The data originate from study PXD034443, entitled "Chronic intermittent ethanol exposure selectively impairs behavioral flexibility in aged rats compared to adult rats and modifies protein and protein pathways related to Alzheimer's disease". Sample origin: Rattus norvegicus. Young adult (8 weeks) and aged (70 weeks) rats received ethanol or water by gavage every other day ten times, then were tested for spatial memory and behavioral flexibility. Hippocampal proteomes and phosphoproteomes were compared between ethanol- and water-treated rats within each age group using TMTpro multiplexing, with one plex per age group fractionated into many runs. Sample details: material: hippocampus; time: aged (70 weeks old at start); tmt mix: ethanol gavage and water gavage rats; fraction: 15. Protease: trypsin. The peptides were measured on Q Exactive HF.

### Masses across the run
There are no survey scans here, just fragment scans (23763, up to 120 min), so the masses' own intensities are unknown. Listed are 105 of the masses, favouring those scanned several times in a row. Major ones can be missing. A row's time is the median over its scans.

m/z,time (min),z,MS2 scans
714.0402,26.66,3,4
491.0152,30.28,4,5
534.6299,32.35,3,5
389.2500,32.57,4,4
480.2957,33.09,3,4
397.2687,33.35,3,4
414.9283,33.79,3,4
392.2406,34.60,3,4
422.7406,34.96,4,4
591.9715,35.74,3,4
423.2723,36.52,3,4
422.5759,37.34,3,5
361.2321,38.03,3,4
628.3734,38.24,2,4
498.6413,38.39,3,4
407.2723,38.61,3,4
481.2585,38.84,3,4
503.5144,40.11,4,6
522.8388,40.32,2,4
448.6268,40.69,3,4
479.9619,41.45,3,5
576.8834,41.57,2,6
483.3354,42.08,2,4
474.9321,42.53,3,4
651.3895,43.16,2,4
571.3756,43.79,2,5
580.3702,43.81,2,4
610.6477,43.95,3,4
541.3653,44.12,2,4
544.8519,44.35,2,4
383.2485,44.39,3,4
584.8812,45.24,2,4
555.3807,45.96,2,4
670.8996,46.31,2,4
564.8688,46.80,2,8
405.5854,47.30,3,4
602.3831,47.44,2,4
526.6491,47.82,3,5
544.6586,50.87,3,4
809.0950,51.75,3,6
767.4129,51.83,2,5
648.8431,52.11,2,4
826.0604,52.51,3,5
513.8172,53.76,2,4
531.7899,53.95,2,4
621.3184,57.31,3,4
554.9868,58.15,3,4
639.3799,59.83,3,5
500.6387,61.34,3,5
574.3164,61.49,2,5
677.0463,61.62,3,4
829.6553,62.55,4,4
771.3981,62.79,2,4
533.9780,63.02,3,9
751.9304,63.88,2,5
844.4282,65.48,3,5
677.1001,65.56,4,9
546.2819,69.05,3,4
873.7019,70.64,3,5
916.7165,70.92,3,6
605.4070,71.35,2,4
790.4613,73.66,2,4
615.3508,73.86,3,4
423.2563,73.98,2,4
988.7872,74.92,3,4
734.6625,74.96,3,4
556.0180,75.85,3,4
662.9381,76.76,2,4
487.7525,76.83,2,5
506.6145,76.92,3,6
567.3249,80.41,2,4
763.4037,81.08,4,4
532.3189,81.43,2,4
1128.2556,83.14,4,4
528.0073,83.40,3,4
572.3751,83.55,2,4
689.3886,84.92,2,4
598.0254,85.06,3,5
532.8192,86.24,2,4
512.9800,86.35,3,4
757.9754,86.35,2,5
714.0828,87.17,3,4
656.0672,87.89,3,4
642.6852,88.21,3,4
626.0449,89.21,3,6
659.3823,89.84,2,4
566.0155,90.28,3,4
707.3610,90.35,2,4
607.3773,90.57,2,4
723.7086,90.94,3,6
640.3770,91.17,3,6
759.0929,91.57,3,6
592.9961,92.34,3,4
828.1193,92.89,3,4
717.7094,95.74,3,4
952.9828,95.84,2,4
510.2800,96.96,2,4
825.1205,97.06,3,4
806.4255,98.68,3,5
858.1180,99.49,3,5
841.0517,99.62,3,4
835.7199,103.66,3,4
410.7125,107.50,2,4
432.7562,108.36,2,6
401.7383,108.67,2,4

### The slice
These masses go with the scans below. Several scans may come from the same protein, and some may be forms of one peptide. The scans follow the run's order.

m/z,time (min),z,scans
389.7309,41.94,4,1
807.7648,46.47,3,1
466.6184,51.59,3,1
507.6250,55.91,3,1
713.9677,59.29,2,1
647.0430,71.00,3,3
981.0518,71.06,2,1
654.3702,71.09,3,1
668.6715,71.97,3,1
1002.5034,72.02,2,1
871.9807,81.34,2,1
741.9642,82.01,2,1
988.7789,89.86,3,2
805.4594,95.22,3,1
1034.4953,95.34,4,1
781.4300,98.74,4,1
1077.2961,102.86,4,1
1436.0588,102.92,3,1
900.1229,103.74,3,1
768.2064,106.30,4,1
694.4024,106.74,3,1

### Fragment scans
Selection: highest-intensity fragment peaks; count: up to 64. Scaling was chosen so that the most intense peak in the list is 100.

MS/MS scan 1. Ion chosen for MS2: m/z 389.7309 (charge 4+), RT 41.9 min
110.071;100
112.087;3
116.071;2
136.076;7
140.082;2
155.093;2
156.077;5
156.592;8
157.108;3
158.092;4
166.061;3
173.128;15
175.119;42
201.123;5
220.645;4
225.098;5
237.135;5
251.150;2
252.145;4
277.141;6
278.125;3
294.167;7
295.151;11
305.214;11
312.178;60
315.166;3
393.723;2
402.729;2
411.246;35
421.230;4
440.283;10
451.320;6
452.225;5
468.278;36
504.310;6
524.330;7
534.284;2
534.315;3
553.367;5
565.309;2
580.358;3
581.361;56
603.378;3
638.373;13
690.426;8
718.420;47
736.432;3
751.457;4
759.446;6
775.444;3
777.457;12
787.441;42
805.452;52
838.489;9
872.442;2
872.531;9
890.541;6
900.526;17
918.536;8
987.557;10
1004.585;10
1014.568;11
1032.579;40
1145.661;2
Assignments: 110.07 [Imm-H] | 112.09 [Imm-R-NH3] | 136.08 [Imm-Y] | 156.59 [y2++] | 157.11 [y1-H2O] | 158.09 [y1-NH3] | 173.13 [internal SL-CO] | 175.12 [y1] | 201.12 [internal SL] | 225.10 [internal HS] | 237.14 [internal VH] | 251.15 [internal LH] | 294.17 [y2-H2O] | 295.15 [y2-NH3] | 305.21 [cleaved tag] | 312.18 [y2] | 315.17 [internal SLN] | 411.25 [y3] | 440.28 [a1] | 452.23 [internal HSLN] | 468.28 [b1] | 524.33 [y4] | 553.37 [a2] | 581.36 [b2] | 638.37 [y5] | 690.43 [a3] | 718.42 [b3] | 751.46 [y6] | 777.46 [a4] | 787.44 [b4-H2O] | 805.45 [b4] | 838.49 [y7] | 890.54 [a5] | 900.53 [b5-H2O] | 918.54 [b5] | 1004.59 [a6] | 1014.57 [b6-H2O] | 1032.58 [b6] | 1145.66 [b7]
Call: (+304.21)-YLHSLNIVHR
Estimated probability: 0.99
Protein: Serine/threonine-protein kinase DCLK1 (Dclk1, O08875)

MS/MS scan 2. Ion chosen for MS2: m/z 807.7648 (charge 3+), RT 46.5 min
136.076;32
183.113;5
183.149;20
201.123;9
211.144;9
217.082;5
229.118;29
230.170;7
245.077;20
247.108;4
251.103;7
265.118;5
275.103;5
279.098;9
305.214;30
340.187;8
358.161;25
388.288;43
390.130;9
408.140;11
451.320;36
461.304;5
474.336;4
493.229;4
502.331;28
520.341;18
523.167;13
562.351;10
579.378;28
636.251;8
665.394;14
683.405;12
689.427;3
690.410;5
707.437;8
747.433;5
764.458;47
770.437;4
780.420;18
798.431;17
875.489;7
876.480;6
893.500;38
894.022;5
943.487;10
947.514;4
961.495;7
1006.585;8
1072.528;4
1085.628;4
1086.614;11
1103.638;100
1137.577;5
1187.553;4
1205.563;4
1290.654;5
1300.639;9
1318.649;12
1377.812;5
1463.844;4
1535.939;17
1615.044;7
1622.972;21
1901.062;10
Assignments: 136.08 [Imm-Y] | 183.15 [internal PI-CO] | 201.12 [a2] | 211.14 [internal PI] | 217.08 [internal DE-CO] | 229.12 [b2] | 245.08 [internal DE] | 251.10 [internal YS] | 279.10 [internal YD] | 305.21 [cleaved tag] | 340.19 [internal PIE] | 358.16 [b3] | 390.13 [internal DEY-H2O] | 408.14 [internal DEY] | 451.32 [y1] | 502.33 [internal SK(+304.21)-H2O] | 520.34 [internal SK(+304.21)] | 523.17 [internal DEYD] | 562.35 [y2-NH3] | 579.38 [y2] | 636.25 [b5] | 665.39 [internal YSK(+304.21)-H2O] | 683.41 [internal YSK(+304.21)] | 689.43 [y3-H2O] | 690.41 [y3-NH3] | 707.44 [y3] | 747.43 [y4-NH3] | 764.46 [y4] | 798.43 [internal DYSK(+304.21)] | 875.49 [y5-H2O] | 876.48 [y5-NH3] | 893.50 [y5] | 1006.59 [y6] | 1085.63 [y7-H2O] | 1086.61 [y7-NH3] | 1103.64 [y7] | 1290.65 [a8] | 1300.64 [b8-H2O] | 1318.65 [b8] | 1535.94 [y8] | 1622.97 [y9] | 1901.06 [y11]
Call: IDEYDYSK(+304.21)PIEGQQK(+304.21)
Estimated probability: 0.99
Protein: Succinate dehydrogenase [ubiquinone] flavoprotein subunit, mitochondrial (Sdha, Q920L2)

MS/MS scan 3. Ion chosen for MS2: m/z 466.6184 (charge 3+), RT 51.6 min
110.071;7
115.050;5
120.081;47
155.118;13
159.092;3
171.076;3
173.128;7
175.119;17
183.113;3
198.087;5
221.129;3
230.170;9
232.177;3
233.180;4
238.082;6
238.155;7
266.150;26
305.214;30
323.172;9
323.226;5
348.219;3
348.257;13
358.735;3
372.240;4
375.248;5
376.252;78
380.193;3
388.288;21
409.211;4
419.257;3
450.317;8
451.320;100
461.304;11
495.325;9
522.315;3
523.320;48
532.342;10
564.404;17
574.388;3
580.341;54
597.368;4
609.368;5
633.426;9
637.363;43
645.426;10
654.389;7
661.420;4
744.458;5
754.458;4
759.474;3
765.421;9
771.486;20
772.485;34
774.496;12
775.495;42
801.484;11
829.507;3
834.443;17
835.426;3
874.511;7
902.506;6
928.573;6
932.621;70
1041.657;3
Assignments: 115.05 [internal GG] | 120.08 [Imm-F] | 155.12 [internal S(-18.01)L-CO] | 183.11 [internal S(-18.01)L] | 198.09 [internal QS(-18.01)] | 305.21 [cleaved tag] | 348.26 [a1] | 372.24 [y4-H2O++] | 376.25 [b1] | 451.32 [y1] | 495.33 [a2] | 523.32 [b2] | 564.40 [y2] | 580.34 [b3] | 609.37 [a4] | 633.43 [y3] | 637.36 [b4] | 744.46 [y4-NH3] | 765.42 [b5] | 801.48 [y5-NH3] | 834.44 [b6]
Call: (+304.21)-AFGGQS(-18.01)LK(+304.21)
Estimated probability: 0.90
Protein: Succinate dehydrogenase [ubiquinone] flavoprotein subunit, mitochondrial (Sdha, Q920L2)

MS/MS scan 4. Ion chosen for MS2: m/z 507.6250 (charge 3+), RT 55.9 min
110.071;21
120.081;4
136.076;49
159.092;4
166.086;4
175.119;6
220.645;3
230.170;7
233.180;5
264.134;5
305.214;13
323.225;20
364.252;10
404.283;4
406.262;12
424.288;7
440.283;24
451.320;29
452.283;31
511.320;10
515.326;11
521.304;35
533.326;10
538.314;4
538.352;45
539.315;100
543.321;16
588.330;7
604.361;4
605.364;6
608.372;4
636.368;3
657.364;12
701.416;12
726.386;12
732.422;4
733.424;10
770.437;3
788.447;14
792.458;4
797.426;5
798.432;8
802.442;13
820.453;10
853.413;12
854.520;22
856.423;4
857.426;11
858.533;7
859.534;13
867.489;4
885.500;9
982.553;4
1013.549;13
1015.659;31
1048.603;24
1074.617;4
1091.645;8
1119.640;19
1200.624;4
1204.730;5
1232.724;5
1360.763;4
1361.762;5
Assignments: 120.08 [Imm-F] | 136.08 [Imm-Y] | 305.21 [cleaved tag] | 424.29 [a1] | 451.32 [y1] | 452.28 [b1] | 511.32 [a2] | 521.30 [b2-H2O] | 538.35 [y2] | 539.32 [b2] | 608.37 [a3] | 636.37 [b3] | 701.42 [y3] | 733.42 [b4] | 770.44 [y4-H2O] | 788.45 [y4] | 792.46 [a5] | 802.44 [b5-H2O] | 820.45 [b5] | 867.49 [y5-H2O] | 885.50 [y5] | 982.55 [y6]
Call: (+304.21)-FSPPSYSK(+304.21)
Estimated probability: 0.99
Protein: Phospholipid-transporting ATPase (Atp9a, A0A8I6GI47)

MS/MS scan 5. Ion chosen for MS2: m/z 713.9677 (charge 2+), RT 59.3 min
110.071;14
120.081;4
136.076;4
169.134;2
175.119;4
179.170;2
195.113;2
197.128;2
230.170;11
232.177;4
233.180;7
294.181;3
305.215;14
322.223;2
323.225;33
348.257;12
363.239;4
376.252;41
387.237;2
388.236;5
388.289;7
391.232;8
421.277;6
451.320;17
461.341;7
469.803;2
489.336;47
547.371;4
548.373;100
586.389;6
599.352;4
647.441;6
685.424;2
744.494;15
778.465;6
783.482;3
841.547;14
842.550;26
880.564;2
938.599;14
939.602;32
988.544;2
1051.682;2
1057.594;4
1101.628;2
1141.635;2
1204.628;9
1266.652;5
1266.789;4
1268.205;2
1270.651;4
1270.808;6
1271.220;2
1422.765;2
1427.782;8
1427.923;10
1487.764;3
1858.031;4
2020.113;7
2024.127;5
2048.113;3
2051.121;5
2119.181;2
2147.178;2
Assignments: 169.13 [internal PV-CO] | 195.11 [internal PP] | 197.13 [internal PV] | 294.18 [internal PPV] | 305.22 [cleaved tag] | 348.26 [a1] | 376.25 [b1] | 391.23 [internal PPPV] | 421.28 [y5++] | 451.32 [y1] | 461.34 [a2] | 469.80 [y6++] | 489.34 [b2] | 548.37 [y2] | 586.39 [b3] | 647.44 [y3] | 744.49 [y4] | 841.55 [y5] | 938.60 [y6] | 1051.68 [y7]
Call: (+304.21)-ALPPPVPK(+304.21)
Estimated probability: 0.99
Protein: Rho GTPase-activating protein 21 (Arhgap21, A0A8I6GDA1)

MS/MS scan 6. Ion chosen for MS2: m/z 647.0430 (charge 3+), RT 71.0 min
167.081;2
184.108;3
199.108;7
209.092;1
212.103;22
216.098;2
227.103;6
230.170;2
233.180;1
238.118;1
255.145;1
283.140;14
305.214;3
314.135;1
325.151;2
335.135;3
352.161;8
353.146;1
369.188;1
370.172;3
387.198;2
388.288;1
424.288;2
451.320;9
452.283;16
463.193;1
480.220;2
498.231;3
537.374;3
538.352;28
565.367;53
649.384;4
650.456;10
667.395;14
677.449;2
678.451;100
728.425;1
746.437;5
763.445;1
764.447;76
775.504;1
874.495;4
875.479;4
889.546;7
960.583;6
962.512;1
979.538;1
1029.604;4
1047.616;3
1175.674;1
Assignments: 184.11 [internal PN-CO] | 199.11 [internal PE-CO] | 209.09 [internal PE-H2O] | 212.10 [internal PN] | 216.10 [internal SQ] | 227.10 [internal PE] | 283.14 [internal PNA] | 305.21 [cleaved tag] | 314.14 [internal PES] | 370.17 [internal PNAS] | 424.29 [a1] | 451.32 [y1] | 452.28 [b1] | 498.23 [internal PNASQ] | 537.37 [a2] | 538.35 [y2] | 565.37 [b2] | 649.38 [y3-H2O] | 650.46 [a3] | 667.40 [y3] | 678.45 [b3] | 746.44 [y4-H2O] | 764.45 [y4] | 775.50 [b4] | 874.50 [y5-H2O] | 875.48 [y5-NH3] | 889.55 [b5] | 960.58 [b6] | 962.51 [y6-NH3] | 979.54 [y6] | 1029.60 [b7-H2O] | 1047.62 [b7] | 1175.67 [b8]
Call: (+304.21)-FLIPNASQPESK(+304.21)
Estimated probability: 0.99
Protein: 14-3-3 protein zeta/delta (Ywhaz, P63102)

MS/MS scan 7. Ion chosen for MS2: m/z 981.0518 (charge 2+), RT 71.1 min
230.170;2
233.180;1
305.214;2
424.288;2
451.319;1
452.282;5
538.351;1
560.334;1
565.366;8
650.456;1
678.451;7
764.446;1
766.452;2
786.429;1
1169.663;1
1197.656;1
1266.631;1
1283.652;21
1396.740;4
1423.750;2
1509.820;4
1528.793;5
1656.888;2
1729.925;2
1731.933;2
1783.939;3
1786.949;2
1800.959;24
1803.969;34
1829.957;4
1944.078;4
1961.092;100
Relative to scan 6, the neutral mass is about 21.98 Da heavier. Recurring here: that scan's b1, b2, b3, y1 and y2. Shifted by that mass: that scan's y4 to 786.43.
Assignments: 305.21 [cleaved tag] | 424.29 [a1] | 451.32 [y1] | 452.28 [b1] | 538.35 [y2] | 565.37 [b2] | 650.46 [a3] | 678.45 [b3] | 786.43 [y4] | 1266.63 [y9-NH3] | 1283.65 [y9] | 1396.74 [y10] | 1423.75 [b10] | 1509.82 [y11] | 1961.09 [parent]
Call: (+304.21)-FLIPNASQPESK(+304.21) and a sodium ion in place of a proton (+21.982 Da), position not fixed by the fragments
Estimated probability: 0.90
Protein: 14-3-3 protein zeta/delta (Ywhaz, P63102)

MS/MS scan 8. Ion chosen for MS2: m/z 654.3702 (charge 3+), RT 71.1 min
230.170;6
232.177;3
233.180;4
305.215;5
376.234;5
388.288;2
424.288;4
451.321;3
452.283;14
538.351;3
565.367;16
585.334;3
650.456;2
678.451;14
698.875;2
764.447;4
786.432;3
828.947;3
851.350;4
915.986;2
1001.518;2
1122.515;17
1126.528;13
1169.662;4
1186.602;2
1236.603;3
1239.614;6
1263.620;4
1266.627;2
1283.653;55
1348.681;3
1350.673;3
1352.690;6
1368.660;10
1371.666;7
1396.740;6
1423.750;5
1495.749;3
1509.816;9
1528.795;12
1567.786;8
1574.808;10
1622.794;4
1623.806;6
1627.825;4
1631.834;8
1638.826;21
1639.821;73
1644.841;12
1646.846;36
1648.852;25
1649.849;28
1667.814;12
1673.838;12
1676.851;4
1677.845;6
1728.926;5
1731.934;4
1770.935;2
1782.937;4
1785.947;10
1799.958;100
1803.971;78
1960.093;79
The same neutral mass as scan 7, at another charge and at about the same time. The peaks in common include scan 7's b3, b10, y1, y2, y4, y9, y10 and y11.
Assignments: 305.22 [cleaved tag] | 424.29 [a1] | 451.32 [y1] | 452.28 [b1] | 538.35 [y2] | 565.37 [b2] | 650.46 [a3] | 678.45 [b3] | 698.88 [y10++] | 786.43 [y4] | 1001.52 [y6] | 1186.60 [y8] | 1266.63 [y9-NH3] | 1283.65 [y9] | 1396.74 [y10] | 1423.75 [b10] | 1509.82 [y11]
Call: (+304.21)-FLIPNASQPESK(+304.21) plus a sodium ion in place of a proton (+21.982 Da), site not determined
Estimated probability: 0.90
Protein: 14-3-3 protein zeta/delta (Ywhaz, P63102)

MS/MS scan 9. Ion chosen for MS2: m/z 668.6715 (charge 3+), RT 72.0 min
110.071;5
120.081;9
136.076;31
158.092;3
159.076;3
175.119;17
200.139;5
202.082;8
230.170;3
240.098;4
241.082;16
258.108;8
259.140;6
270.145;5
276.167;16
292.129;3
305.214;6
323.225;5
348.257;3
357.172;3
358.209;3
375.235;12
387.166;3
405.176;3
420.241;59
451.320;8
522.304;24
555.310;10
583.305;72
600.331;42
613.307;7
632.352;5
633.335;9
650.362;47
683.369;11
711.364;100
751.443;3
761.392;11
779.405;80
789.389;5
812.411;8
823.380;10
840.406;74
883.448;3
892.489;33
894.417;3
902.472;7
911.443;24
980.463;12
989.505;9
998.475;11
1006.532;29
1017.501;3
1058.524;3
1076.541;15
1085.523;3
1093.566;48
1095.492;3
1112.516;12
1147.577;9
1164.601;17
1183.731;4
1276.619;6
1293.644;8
Assignments: 120.08 [Imm-F] | 136.08 [Imm-Y] | 158.09 [y1-NH3] | 159.08 [internal AS] | 175.12 [y1] | 202.08 [internal SN] | 240.10 [internal QE-H2O] | 258.11 [internal QE] | 259.14 [y2-NH3] | 276.17 [y2] | 292.13 [internal YQ] | 305.21 [cleaved tag] | 358.21 [y3-NH3] | 375.24 [y3] | 387.17 [internal EQF-H2O] | 405.18 [internal EQF] | 420.24 [b1] | 522.30 [y4] | 555.31 [a2] | 583.31 [b2] | 632.35 [y5-H2O] | 633.34 [y5-NH3] | 650.36 [y5] | 683.37 [a3] | 711.36 [b3] | 761.39 [y6-H2O] | 779.41 [y6] | 812.41 [a4] | 823.38 [b4-NH3] | 840.41 [b4] | 883.45 [a5] | 892.49 [y7] | 894.42 [b5-NH3] | 911.44 [b5] | 980.46 [b6-H2O] | 989.51 [y8-NH3] | 998.48 [b6] | 1006.53 [y8] | 1076.54 [y9-NH3] | 1093.57 [y9] | 1095.49 [b7-NH3] | 1112.52 [b7] | 1147.58 [y10-NH3] | 1164.60 [y10] | 1276.62 [y11-NH3] | 1293.64 [y11]
Call: (+304.21)-DYQEASNLEQFVTR
Estimated probability: 0.99
Protein: N-terminal EF-hand calcium-binding protein 1 (Necab1, Q9ESB5)

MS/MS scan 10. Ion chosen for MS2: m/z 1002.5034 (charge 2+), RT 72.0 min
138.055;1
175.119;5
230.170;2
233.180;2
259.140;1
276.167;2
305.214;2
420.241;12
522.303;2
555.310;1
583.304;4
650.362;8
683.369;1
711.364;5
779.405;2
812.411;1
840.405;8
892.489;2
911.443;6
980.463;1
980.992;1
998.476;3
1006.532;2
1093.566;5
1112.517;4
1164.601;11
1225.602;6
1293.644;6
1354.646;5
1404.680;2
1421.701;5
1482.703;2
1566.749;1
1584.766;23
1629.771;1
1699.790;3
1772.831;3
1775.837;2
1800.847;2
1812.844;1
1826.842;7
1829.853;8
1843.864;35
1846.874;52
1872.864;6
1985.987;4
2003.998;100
Same neutral mass as scan 9, at another charge and at about the same time. Recurring here: scan 9's y4, y5, y6, y7, y8, y9, y10 and y11.
Assignments: 175.12 [y1] | 259.14 [y2-NH3] | 276.17 [y2] | 305.21 [cleaved tag] | 420.24 [b1] | 522.30 [y4] | 555.31 [a2] | 583.30 [b2] | 650.36 [y5] | 683.37 [a3] | 711.36 [b3] | 779.41 [y6] | 812.41 [a4] | 840.41 [b4] | 892.49 [y7] | 911.44 [b5] | 980.46 [b6-H2O] | 998.48 [b6] | 1006.53 [y8] | 1093.57 [y9] | 1112.52 [b7] | 1164.60 [y10] | 1225.60 [b8] | 1293.64 [y11] | 1354.65 [b9] | 1404.68 [y12-NH3] | 1421.70 [y12] | 1482.70 [b10] | 1566.75 [y13-H2O] | 1584.77 [y13] | 1629.77 [b11] | 2004.00 [parent]
Call: (+304.21)-DYQEASNLEQFVTR
Estimated probability: 0.99
Protein: N-terminal EF-hand calcium-binding protein 1 (Necab1, Q9ESB5)

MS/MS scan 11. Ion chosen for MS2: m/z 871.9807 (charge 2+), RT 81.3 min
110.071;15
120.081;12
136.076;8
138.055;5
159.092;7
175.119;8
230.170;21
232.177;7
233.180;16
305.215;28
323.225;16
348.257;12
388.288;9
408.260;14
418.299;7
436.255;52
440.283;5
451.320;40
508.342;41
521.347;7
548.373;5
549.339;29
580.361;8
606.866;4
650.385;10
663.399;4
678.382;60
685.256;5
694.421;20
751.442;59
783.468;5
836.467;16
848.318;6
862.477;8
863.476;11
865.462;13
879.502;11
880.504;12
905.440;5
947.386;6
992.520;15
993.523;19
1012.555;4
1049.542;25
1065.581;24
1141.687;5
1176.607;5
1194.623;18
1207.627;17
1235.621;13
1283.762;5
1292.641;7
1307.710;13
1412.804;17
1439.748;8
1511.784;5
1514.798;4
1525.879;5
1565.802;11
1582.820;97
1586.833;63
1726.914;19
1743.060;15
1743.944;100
Assignments: 159.09 [Imm-W] | 305.22 [cleaved tag] | 408.26 [a1] | 436.26 [b1] | 451.32 [y1] | 508.34 [y2] | 521.35 [a2] | 549.34 [b2] | 650.39 [a3] | 678.38 [b3] | 694.42 [y3] | 751.44 [y4] | 862.48 [y5-NH3] | 863.48 [parent-NH3++] | 879.50 [y5] | 880.50 [y5 isotope] | 992.52 [b5] | 993.52 [b5 isotope] | 1049.54 [b6] | 1065.58 [y6] | 1176.61 [y7-H2O] | 1194.62 [y7] | 1207.63 [a7] | 1235.62 [b7] | 1292.64 [b8] | 1307.71 [y8]
Call: (+304.21)-MIEWQGWGK(+304.21)
Estimated probability: 0.99
Protein: Protein FAM131B (Fam131b, Q568Z1)

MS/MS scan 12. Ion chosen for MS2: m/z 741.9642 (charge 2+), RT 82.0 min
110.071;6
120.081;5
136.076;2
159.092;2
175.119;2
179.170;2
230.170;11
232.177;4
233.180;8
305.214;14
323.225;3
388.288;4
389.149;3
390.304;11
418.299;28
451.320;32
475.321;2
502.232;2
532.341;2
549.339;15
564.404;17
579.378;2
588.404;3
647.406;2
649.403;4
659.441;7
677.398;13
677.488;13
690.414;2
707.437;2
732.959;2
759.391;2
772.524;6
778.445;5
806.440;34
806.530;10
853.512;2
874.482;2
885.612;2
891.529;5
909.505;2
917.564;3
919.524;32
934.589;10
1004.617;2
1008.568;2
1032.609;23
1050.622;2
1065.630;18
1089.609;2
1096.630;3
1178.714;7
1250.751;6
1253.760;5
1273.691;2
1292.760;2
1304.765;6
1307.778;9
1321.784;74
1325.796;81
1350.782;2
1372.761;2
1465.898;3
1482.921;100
Assignments: 305.21 [cleaved tag] | 389.15 [internal MQE] | 390.30 [a1] | 418.30 [b1] | 451.32 [y1] | 502.23 [internal MQEL] | 549.34 [b2] | 564.40 [y2] | 649.40 [a3] | 677.40 [b3] | 677.49 [y3] | 732.96 [parent-H2O++] | 778.45 [a4] | 806.44 [b4] | 806.53 [y4] | 891.53 [a5] | 917.56 [y5-NH3] | 919.52 [b5] | 934.59 [y5] | 1004.62 [a6] | 1032.61 [b6] | 1065.63 [y6] | 1482.92 [parent]
Call: (+304.21)-LMQELLK(+304.21)
Estimated probability: 0.99
Protein: MMS19 nucleotide excision repair protein (Mms19, M0R6T4)

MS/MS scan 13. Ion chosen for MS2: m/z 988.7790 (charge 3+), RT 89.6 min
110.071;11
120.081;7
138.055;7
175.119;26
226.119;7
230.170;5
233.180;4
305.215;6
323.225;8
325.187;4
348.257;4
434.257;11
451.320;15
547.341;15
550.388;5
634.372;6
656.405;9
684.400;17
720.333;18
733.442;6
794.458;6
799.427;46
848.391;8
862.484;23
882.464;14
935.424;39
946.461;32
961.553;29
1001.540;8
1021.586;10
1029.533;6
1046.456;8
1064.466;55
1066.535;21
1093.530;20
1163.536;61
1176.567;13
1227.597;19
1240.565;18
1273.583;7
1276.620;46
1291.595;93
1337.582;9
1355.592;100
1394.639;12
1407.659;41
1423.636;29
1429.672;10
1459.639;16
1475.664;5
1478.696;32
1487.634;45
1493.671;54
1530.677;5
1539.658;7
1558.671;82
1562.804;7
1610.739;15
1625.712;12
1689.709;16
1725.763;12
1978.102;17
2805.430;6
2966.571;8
Assignments: 110.07 [Imm-H] | 120.08 [Imm-F] | 175.12 [y1] | 305.22 [cleaved tag] | 434.26 [b1] | 547.34 [b2] | 656.41 [a3] | 684.40 [b3] | 720.33 [y6] | 799.43 [b4] | 848.39 [y7] | 882.46 [b5-CH4SO] | 935.42 [y8] | 946.46 [b5] | 1029.53 [b6-CH4SO] | 1046.46 [y9-H2O] | 1064.47 [y9] | 1093.53 [b6] | 1163.54 [y10] | 1176.57 [b7-CH4SO] | 1240.57 [b7] | 1276.62 [y11] | 1291.60 [b8-CH4SO] | 1337.58 [b8-H2O] | 1355.59 [b8] | 1407.66 [y12] | 1478.70 [y13] | 1493.67 [b10-CH4SO] | 1539.66 [b10-H2O]
Call: (+304.21)-ELHDM(+15.99)FM(+15.99)DMAMLVESQGEMIDR
Estimated probability: 0.99
Protein: Syntaxin-1A (Stx1a, P32851)

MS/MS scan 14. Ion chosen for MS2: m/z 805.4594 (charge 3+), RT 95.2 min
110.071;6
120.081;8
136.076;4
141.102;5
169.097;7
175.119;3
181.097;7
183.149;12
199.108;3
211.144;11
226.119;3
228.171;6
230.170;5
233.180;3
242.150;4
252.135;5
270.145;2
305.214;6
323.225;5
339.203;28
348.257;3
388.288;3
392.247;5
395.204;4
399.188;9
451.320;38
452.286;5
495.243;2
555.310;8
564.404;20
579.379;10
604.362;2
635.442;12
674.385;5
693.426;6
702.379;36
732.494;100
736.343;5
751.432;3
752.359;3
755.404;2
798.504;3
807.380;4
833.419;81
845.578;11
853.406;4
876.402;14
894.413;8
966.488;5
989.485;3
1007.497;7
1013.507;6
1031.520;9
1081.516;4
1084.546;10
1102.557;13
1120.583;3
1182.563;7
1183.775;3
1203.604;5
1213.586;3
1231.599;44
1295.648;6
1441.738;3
Assignments: 120.08 [Imm-F] | 136.08 [Imm-Y] | 141.10 [internal PA-CO] | 169.10 [internal PA] | 181.10 [internal PT-H2O] | 183.15 [internal PL-CO] | 199.11 [internal PT] | 211.14 [internal PL] | 242.15 [internal LQ] | 252.14 [internal PTA-H2O] | 270.15 [internal PTA] | 305.21 [cleaved tag] | 339.20 [internal PLQ] | 392.25 [b1] | 399.19 [internal PTAE] | 451.32 [y1] | 452.29 [internal PLQL] | 555.31 [b2] | 564.40 [y2] | 635.44 [y3] | 674.39 [a3] | 702.38 [b3] | 732.49 [y4] | 833.42 [b4] | 845.58 [y5] | 1013.51 [b6-H2O] | 1031.52 [b6] | 1084.55 [b7-H2O] | 1102.56 [b7] | 1183.78 [y8] | 1203.60 [a8] | 1213.59 [b8-H2O] | 1231.60 [b8] | 1441.74 [b10]
Call: (+304.21)-SYFMPTAEPLQLPAIK(+304.21)
Estimated probability: 0.99
Protein: Vitamin D-binding protein (Gc, P04276)

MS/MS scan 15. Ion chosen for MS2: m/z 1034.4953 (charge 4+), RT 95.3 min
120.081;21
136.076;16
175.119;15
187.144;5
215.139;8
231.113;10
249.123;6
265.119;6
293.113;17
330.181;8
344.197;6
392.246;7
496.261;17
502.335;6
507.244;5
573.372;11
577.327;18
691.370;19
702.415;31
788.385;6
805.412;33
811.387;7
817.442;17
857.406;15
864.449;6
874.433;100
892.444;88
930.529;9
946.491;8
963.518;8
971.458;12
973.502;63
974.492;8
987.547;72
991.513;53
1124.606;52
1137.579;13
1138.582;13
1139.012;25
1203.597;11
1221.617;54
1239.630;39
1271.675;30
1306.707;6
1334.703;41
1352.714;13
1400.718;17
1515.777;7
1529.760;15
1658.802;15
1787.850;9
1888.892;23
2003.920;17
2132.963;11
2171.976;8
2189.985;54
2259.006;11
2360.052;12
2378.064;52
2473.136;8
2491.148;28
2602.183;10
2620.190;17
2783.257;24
Assignments: 120.08 [Imm-F] | 136.08 [Imm-Y] | 175.12 [y1] | 187.14 [internal TL-CO] | 215.14 [internal TL] | 231.11 [internal FT-H2O] | 249.12 [internal FT] | 265.12 [internal YE-CO] | 293.11 [internal YE] | 392.25 [b1] | 502.34 [y4] | 507.24 [internal TLYE] | 573.37 [y5] | 577.33 [b3] | 691.37 [b4] | 702.42 [y6] | 788.39 [b5-NH3] | 805.41 [b5] | 817.44 [y7] | 864.45 [a6] | 874.43 [b6-H2O] | 892.44 [b6] | 930.53 [y8] | 963.52 [a7] | 973.50 [b7-H2O] | 974.49 [b7-NH3] | 987.55 [y9] | 991.51 [b7] | 1124.61 [y10] | 1138.58 [b8] | 1139.01 [y20++] | 1221.62 [b9-H2O] | 1239.63 [b9] | 1271.68 [y11] | 1334.70 [b10-H2O] | 1352.71 [b10] | 1400.72 [y12] | 1515.78 [b11] | 1529.76 [y13] | 1658.80 [y14] | 1787.85 [y15] | 1888.89 [y16] | 2003.92 [y17] | 2132.96 [y18] | 2171.98 [y19-H2O] | 2189.99 [y19] | 2259.01 [y20-H2O] | 2360.05 [y21-H2O] | 2378.06 [y21] | 2473.14 [y22-H2O] | 2491.15 [y22] | 2602.18 [y23-H2O] | 2620.19 [y23] | 2783.26 [y24]
Call: (+304.21)-SGQNNSVFTLYELTSGEDTEEEEFHGLDEATLLR
Estimated probability: 0.99
Protein: Vacuolar protein-sorting-associated protein 25 (Vps25, P0C0A1)

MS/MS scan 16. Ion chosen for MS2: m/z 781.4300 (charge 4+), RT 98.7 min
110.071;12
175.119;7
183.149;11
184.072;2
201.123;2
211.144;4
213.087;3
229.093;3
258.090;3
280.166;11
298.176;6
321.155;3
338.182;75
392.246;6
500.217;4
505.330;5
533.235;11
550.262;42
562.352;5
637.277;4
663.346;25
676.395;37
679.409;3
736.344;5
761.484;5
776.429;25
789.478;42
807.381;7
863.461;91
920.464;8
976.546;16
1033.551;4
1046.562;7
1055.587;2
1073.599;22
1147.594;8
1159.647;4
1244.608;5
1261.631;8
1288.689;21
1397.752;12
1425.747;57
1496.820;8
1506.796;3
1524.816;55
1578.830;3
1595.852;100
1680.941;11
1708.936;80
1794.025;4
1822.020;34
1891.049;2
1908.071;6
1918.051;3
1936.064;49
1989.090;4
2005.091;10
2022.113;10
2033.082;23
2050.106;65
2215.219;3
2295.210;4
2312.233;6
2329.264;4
Assignments: 110.07 [Imm-H] | 175.12 [y1] | 183.15 [internal LP-CO] | 201.12 [internal LS] | 211.14 [internal LP] | 213.09 [internal PD] | 229.09 [internal NN] | 258.09 [internal PC(+57.02)] | 280.17 [internal PLS-H2O] | 298.18 [internal PLS] | 321.16 [y2-NH3] | 338.18 [y2] | 392.25 [b1] | 500.22 [internal PC(+57.02)LE] | 505.33 [b2] | 533.24 [y4-NH3] | 550.26 [y4] | 562.35 [b3] | 637.28 [internal PC(+57.02)LEH] | 663.35 [y5] | 676.40 [b4] | 736.34 [internal PC(+57.02)LEHV] | 761.48 [a5] | 776.43 [y6] | 789.48 [b5] | 863.46 [y7] | 976.55 [y8] | 1046.56 [b7] | 1055.59 [y9-H2O] | 1073.60 [y9] | 1159.65 [b8] | 1288.69 [b9] | 1397.75 [y12-NH3] | 1425.75 [b10] | 1496.82 [a11] | 1506.80 [b11-H2O] | 1524.82 [b11] | 1578.83 [b12-NH3] | 1595.85 [b12] | 1680.94 [y15-NH3] | 1708.94 [b13] | 1794.03 [a14] | 1822.02 [b14] | 1908.07 [a15] | 1918.05 [b15-H2O] | 1936.06 [b15] | 2022.11 [a16] | 2033.08 [b16-NH3] | 2050.11 [b16] | 2329.26 [b19-H2O]
Call: (+304.21)-SIGNLPC(+57.02)LEHVALLNNPLSIIPDYR
Estimated probability: 0.99
Protein: Nischarin (Nisch, Q4G017)

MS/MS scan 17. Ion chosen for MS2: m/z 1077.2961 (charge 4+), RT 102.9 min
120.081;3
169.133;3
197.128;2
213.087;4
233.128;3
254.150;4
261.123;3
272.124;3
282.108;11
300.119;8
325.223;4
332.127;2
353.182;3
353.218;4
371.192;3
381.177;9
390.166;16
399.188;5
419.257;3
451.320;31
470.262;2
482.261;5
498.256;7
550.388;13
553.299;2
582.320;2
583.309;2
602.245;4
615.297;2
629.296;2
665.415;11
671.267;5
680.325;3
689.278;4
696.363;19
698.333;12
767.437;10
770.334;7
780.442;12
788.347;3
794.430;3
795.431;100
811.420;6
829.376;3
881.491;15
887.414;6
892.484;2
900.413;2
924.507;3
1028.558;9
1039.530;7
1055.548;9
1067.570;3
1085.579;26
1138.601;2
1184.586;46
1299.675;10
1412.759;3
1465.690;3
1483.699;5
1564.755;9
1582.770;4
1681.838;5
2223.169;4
Assignments: 120.08 [Imm-F] | 169.13 [internal VP-CO] | 197.13 [internal VP] | 213.09 [internal PD] | 233.13 [internal PY-CO] | 254.15 [internal PVG] | 261.12 [internal PY] | 272.12 [internal AEA] | 282.11 [internal PDS-H2O] | 300.12 [internal PDS] | 332.13 [internal MAE] | 353.22 [internal PVGV] | 390.17 [internal PYE] | 399.19 [internal PDSV] | 419.26 [b1] | 451.32 [y1] | 482.26 [internal PVGVE] | 498.26 [internal PDSVV] | 550.39 [y2] | 582.32 [b2] | 583.31 [internal PVGVET] | 602.25 [internal PYEPD] | 629.30 [internal PDSVVM] | 665.42 [y3] | 689.28 [internal PYEPDS] | 696.36 [b3] | 767.44 [a4] | 780.44 [y4] | 795.43 [b4] | 881.49 [y5] | 892.48 [b5] | 1028.56 [y6] | 1055.55 [b6] | 1067.57 [y7-H2O] | 1085.58 [y7] | 1138.60 [y19-H2O++] | 1184.59 [b7] | 1299.68 [y9] | 1412.76 [y10] | 1465.69 [b10-H2O] | 1483.70 [b10] | 1564.76 [b11-H2O] | 1582.77 [b11] | 1681.84 [b12] | 2223.17 [y18]
Call: (+304.21)-NYNVPYEPDSVVMAEAPVGVETDLIDVGFTDDVK(+304.21)
Estimated probability: 0.99
Protein: IST1 homolog (Ist1, A0A8I6AJP9)

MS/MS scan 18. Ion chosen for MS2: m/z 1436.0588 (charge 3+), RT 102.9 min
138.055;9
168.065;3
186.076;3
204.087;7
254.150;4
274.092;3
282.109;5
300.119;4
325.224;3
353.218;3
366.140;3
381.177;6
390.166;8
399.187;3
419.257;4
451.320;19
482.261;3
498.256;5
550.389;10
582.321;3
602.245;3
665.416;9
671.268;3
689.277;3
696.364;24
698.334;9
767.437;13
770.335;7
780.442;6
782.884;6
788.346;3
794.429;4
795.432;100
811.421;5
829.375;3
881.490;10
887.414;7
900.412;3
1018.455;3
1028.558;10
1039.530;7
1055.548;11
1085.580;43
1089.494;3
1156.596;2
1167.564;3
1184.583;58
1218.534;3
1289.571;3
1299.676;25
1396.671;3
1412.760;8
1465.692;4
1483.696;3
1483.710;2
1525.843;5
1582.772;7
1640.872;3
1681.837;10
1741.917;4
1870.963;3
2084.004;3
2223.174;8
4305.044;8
Same neutral mass as scan 17, in a different charge state and at about the same time. Shared peaks include that scan's y3, y4, y5, y6, y7, y9, y10 and y18.
Assignments: 254.15 [internal PVG] | 282.11 [internal PDS-H2O] | 300.12 [internal PDS] | 353.22 [internal PVGV] | 390.17 [internal PYE] | 399.19 [internal PDSV] | 419.26 [b1] | 451.32 [y1] | 482.26 [internal PVGVE] | 498.26 [internal PDSVV] | 550.39 [y2] | 582.32 [b2] | 602.25 [internal PYEPD] | 665.42 [y3] | 689.28 [internal PYEPDS] | 696.36 [b3] | 767.44 [a4] | 780.44 [y4] | 795.43 [b4] | 881.49 [y5] | 1028.56 [y6] | 1055.55 [b6] | 1085.58 [y7] | 1156.60 [a7] | 1167.56 [b7-NH3] | 1184.58 [b7] | 1299.68 [y9] | 1396.67 [b9] | 1412.76 [y10] | 1465.69 [b10-H2O] | 1483.70 [b10] | 1525.84 [y11] | 1582.77 [b11] | 1640.87 [y12] | 1681.84 [b12] | 1741.92 [y13] | 1870.96 [y14] | 2084.00 [b16] | 2223.17 [y18]
Call: (+304.21)-NYNVPYEPDSVVMAEAPVGVETDLIDVGFTDDVK(+304.21)
Estimated probability: 0.99
Protein: IST1 homolog (Ist1, A0A8I6AJP9)

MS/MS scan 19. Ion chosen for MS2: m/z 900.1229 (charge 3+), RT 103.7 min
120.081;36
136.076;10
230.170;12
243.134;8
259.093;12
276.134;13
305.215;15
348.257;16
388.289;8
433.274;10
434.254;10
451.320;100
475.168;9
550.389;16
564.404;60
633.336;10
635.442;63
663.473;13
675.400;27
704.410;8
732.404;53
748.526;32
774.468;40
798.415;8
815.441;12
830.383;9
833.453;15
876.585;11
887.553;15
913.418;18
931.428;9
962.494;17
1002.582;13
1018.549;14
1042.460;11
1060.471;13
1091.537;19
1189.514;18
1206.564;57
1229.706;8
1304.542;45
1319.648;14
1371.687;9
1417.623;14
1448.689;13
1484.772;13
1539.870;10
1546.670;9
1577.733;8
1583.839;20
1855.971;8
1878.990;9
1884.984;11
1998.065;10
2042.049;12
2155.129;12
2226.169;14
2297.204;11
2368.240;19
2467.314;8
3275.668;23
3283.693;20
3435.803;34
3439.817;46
Assignments: 120.08 [Imm-F] | 243.13 [internal LE] | 259.09 [internal EE] | 276.13 [internal FQ] | 305.22 [cleaved tag] | 433.27 [b1] | 451.32 [y1] | 475.17 [internal TEED] | 564.40 [y2] | 633.34 [b3-H3PO4] | 635.44 [y3] | 732.40 [b4-H3PO4] | 748.53 [y4] | 830.38 [b4] | 833.45 [b5-H3PO4] | 876.59 [y5] | 913.42 [b5-H2O] | 931.43 [b5] | 962.49 [b6-H3PO4] | 1042.46 [b6-H2O] | 1060.47 [b6] | 1091.54 [b7-H3PO4] | 1189.51 [b7] | 1206.56 [b8-H3PO4] | 1304.54 [b8] | 1319.65 [b9-H3PO4] | 1417.62 [b9] | 1448.69 [b10-H3PO4] | 1546.67 [b10] | 1577.73 [b11-H3PO4]
Call: (+304.21)-QMS(+79.97)VTEEDLEEFQLALK(+304.21)
Estimated probability: 0.95
Protein: N-terminal EF-hand calcium-binding protein 1 (Necab1, Q9ESB5)

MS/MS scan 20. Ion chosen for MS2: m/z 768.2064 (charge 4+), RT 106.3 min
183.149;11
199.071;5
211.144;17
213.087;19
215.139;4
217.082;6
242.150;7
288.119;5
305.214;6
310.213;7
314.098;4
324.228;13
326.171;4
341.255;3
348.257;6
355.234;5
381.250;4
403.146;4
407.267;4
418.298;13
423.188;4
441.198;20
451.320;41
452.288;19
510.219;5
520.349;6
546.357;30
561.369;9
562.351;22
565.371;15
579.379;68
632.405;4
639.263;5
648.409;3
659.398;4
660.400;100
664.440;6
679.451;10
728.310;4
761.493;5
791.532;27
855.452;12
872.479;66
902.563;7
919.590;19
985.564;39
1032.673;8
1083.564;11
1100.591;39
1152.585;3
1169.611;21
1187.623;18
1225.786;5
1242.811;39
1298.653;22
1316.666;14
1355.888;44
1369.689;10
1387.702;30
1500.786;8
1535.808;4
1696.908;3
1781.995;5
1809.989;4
Assignments: 183.15 [internal LP-CO] | 199.07 [internal SE-H2O] | 211.14 [internal LP] | 213.09 [internal PD] | 215.14 [internal LT] | 217.08 [internal SE] | 242.15 [internal LQ] | 288.12 [internal SEA] | 305.21 [cleaved tag] | 324.23 [internal LPL] | 326.17 [internal PDL] | 355.23 [internal LLQ] | 403.15 [internal DSEA] | 418.30 [b1] | 441.20 [internal PDLD] | 451.32 [y1] | 452.29 [internal PLLQ] | 546.36 [b2] | 561.37 [y2-H2O] | 562.35 [y2-NH3] | 565.37 [internal PLLQL] | 579.38 [y2] | 632.41 [a3] | 660.40 [b3] | 664.44 [internal PLLQLV] | 791.53 [y4] | 855.45 [b5-NH3] | 872.48 [b5] | 902.56 [y5-NH3] | 919.59 [y5] | 985.56 [b6] | 1032.67 [y6] | 1083.56 [b7-NH3] | 1100.59 [b7] | 1169.61 [b8-H2O] | 1187.62 [b8] | 1225.79 [y8-NH3] | 1242.81 [y8] | 1298.65 [b9-H2O] | 1316.67 [b9] | 1355.89 [y9] | 1369.69 [b10-H2O] | 1387.70 [b10] | 1500.79 [b11] | 1696.91 [b13-H2O] | 1809.99 [b14-H2O]
Call: (+304.21)-LQNPDLDSEALLTLPLLQLVQK(+304.21)
Estimated probability: 0.99
Protein: Fatty-acid amide hydrolase 1 (Faah, P97612)

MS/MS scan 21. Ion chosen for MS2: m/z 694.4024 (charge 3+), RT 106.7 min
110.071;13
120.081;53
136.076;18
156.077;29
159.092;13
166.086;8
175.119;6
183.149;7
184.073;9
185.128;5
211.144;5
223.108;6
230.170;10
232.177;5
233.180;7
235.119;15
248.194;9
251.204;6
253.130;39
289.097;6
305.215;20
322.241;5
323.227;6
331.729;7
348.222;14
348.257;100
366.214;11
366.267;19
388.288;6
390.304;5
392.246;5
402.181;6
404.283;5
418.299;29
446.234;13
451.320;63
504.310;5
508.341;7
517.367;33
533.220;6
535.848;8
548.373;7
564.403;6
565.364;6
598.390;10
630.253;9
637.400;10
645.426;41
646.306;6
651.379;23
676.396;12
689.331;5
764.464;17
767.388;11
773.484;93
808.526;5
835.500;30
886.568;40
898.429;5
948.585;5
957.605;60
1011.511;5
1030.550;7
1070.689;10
Assignments: 110.07 [Imm-H] | 156.08 [y1] | 235.12 [y2-H2O] | 253.13 [y2] | 289.10 [internal GC(+57.02)A] | 305.22 [cleaved tag] | 366.21 [y3] | 390.30 [a1] | 402.18 [internal GC(+57.02)AI] | 418.30 [b1] | 517.37 [b2] | 645.43 [b3] | 767.39 [y7] | 773.48 [b4] | 886.57 [b5] | 898.43 [y8] | 957.61 [b6] | 1011.51 [y9] | 1070.69 [b7]
Call: (+304.21)-IVQQIAILMGC(+57.02)AILPH
Estimated probability: 0.99
Protein: Splicing factor 3B subunit 1 (Sf3b1, G3V7T6)

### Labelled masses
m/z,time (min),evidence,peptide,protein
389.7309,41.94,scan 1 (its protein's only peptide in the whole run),(+304.21)-YLHSLNIVHR,Dclk1 (rests on one peptide)
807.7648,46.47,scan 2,IDEYDYSK(+304.21)PIEGQQK(+304.21),Sdha
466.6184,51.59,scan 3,(+304.21)-AFGGQS(-18.01)LK(+304.21),Sdha
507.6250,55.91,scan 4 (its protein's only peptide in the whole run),(+304.21)-FSPPSYSK(+304.21),Atp9a (rests on one peptide)
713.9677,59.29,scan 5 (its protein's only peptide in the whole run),(+304.21)-ALPPPVPK(+304.21),Arhgap21 (rests on one peptide)
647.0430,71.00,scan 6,(+304.21)-FLIPNASQPESK(+304.21),Ywhaz
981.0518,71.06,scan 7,(+304.21)-FLIPNASQPESK(+304.21) + a sodium ion in place of a proton (+21.982 Da) (site open),Ywhaz
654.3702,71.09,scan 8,"(+304.21)-FLIPNASQPESK(+304.21) and a sodium ion in place of a proton (+21.982 Da), position not fixed by the fragments",Ywhaz
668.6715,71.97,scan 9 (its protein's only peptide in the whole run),(+304.21)-DYQEASNLEQFVTR,Necab1 (rests on one peptide)
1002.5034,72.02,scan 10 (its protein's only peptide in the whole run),(+304.21)-DYQEASNLEQFVTR,Necab1 (rests on one peptide)
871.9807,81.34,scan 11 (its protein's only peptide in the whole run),(+304.21)-MIEWQGWGK(+304.21),Fam131b (rests on one peptide)
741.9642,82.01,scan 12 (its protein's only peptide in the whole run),(+304.21)-LMQELLK(+304.21),Mms19 (rests on one peptide)
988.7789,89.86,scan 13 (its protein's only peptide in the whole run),(+304.21)-ELHDM(+15.99)FM(+15.99)DMAMLVESQGEMIDR,Stx1a (rests on one peptide)
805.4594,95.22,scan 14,(+304.21)-SYFMPTAEPLQLPAIK(+304.21),Gc
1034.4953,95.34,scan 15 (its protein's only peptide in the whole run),(+304.21)-SGQNNSVFTLYELTSGEDTEEEEFHGLDEATLLR,Vps25 (rests on one peptide)
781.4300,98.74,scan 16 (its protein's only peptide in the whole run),(+304.21)-SIGNLPC(+57.02)LEHVALLNNPLSIIPDYR,Nisch (rests on one peptide)
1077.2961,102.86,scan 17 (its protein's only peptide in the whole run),(+304.21)-NYNVPYEPDSVVMAEAPVGVETDLIDVGFTDDVK(+304.21),Ist1 (rests on one peptide)
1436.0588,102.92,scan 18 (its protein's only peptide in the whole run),(+304.21)-NYNVPYEPDSVVMAEAPVGVETDLIDVGFTDDVK(+304.21),Ist1 (rests on one peptide)
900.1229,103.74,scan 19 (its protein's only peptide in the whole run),(+304.21)-QMS(+79.97)VTEEDLEEFQLALK(+304.21),Necab1 (rests on one peptide)
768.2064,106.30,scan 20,(+304.21)-LQNPDLDSEALLTLPLLQLVQK(+304.21),Faah
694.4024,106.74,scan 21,(+304.21)-IVQQIAILMGC(+57.02)AILPH,Sf3b1

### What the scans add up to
- Scans 2 and 3: 2 peptides of Succinate dehydrogenase [ubiquinone] flavoprotein subunit, mitochondrial (Sdha, Q920L2). These scans cover residues 164-171 and 593-607 of its 656 residues.
- Scans 9, 10 and 19: 2 peptides of N-terminal EF-hand calcium-binding protein 1 (Necab1, Q9ESB5). These scans cover residues 120-133 and 257-273 of its 352 residues.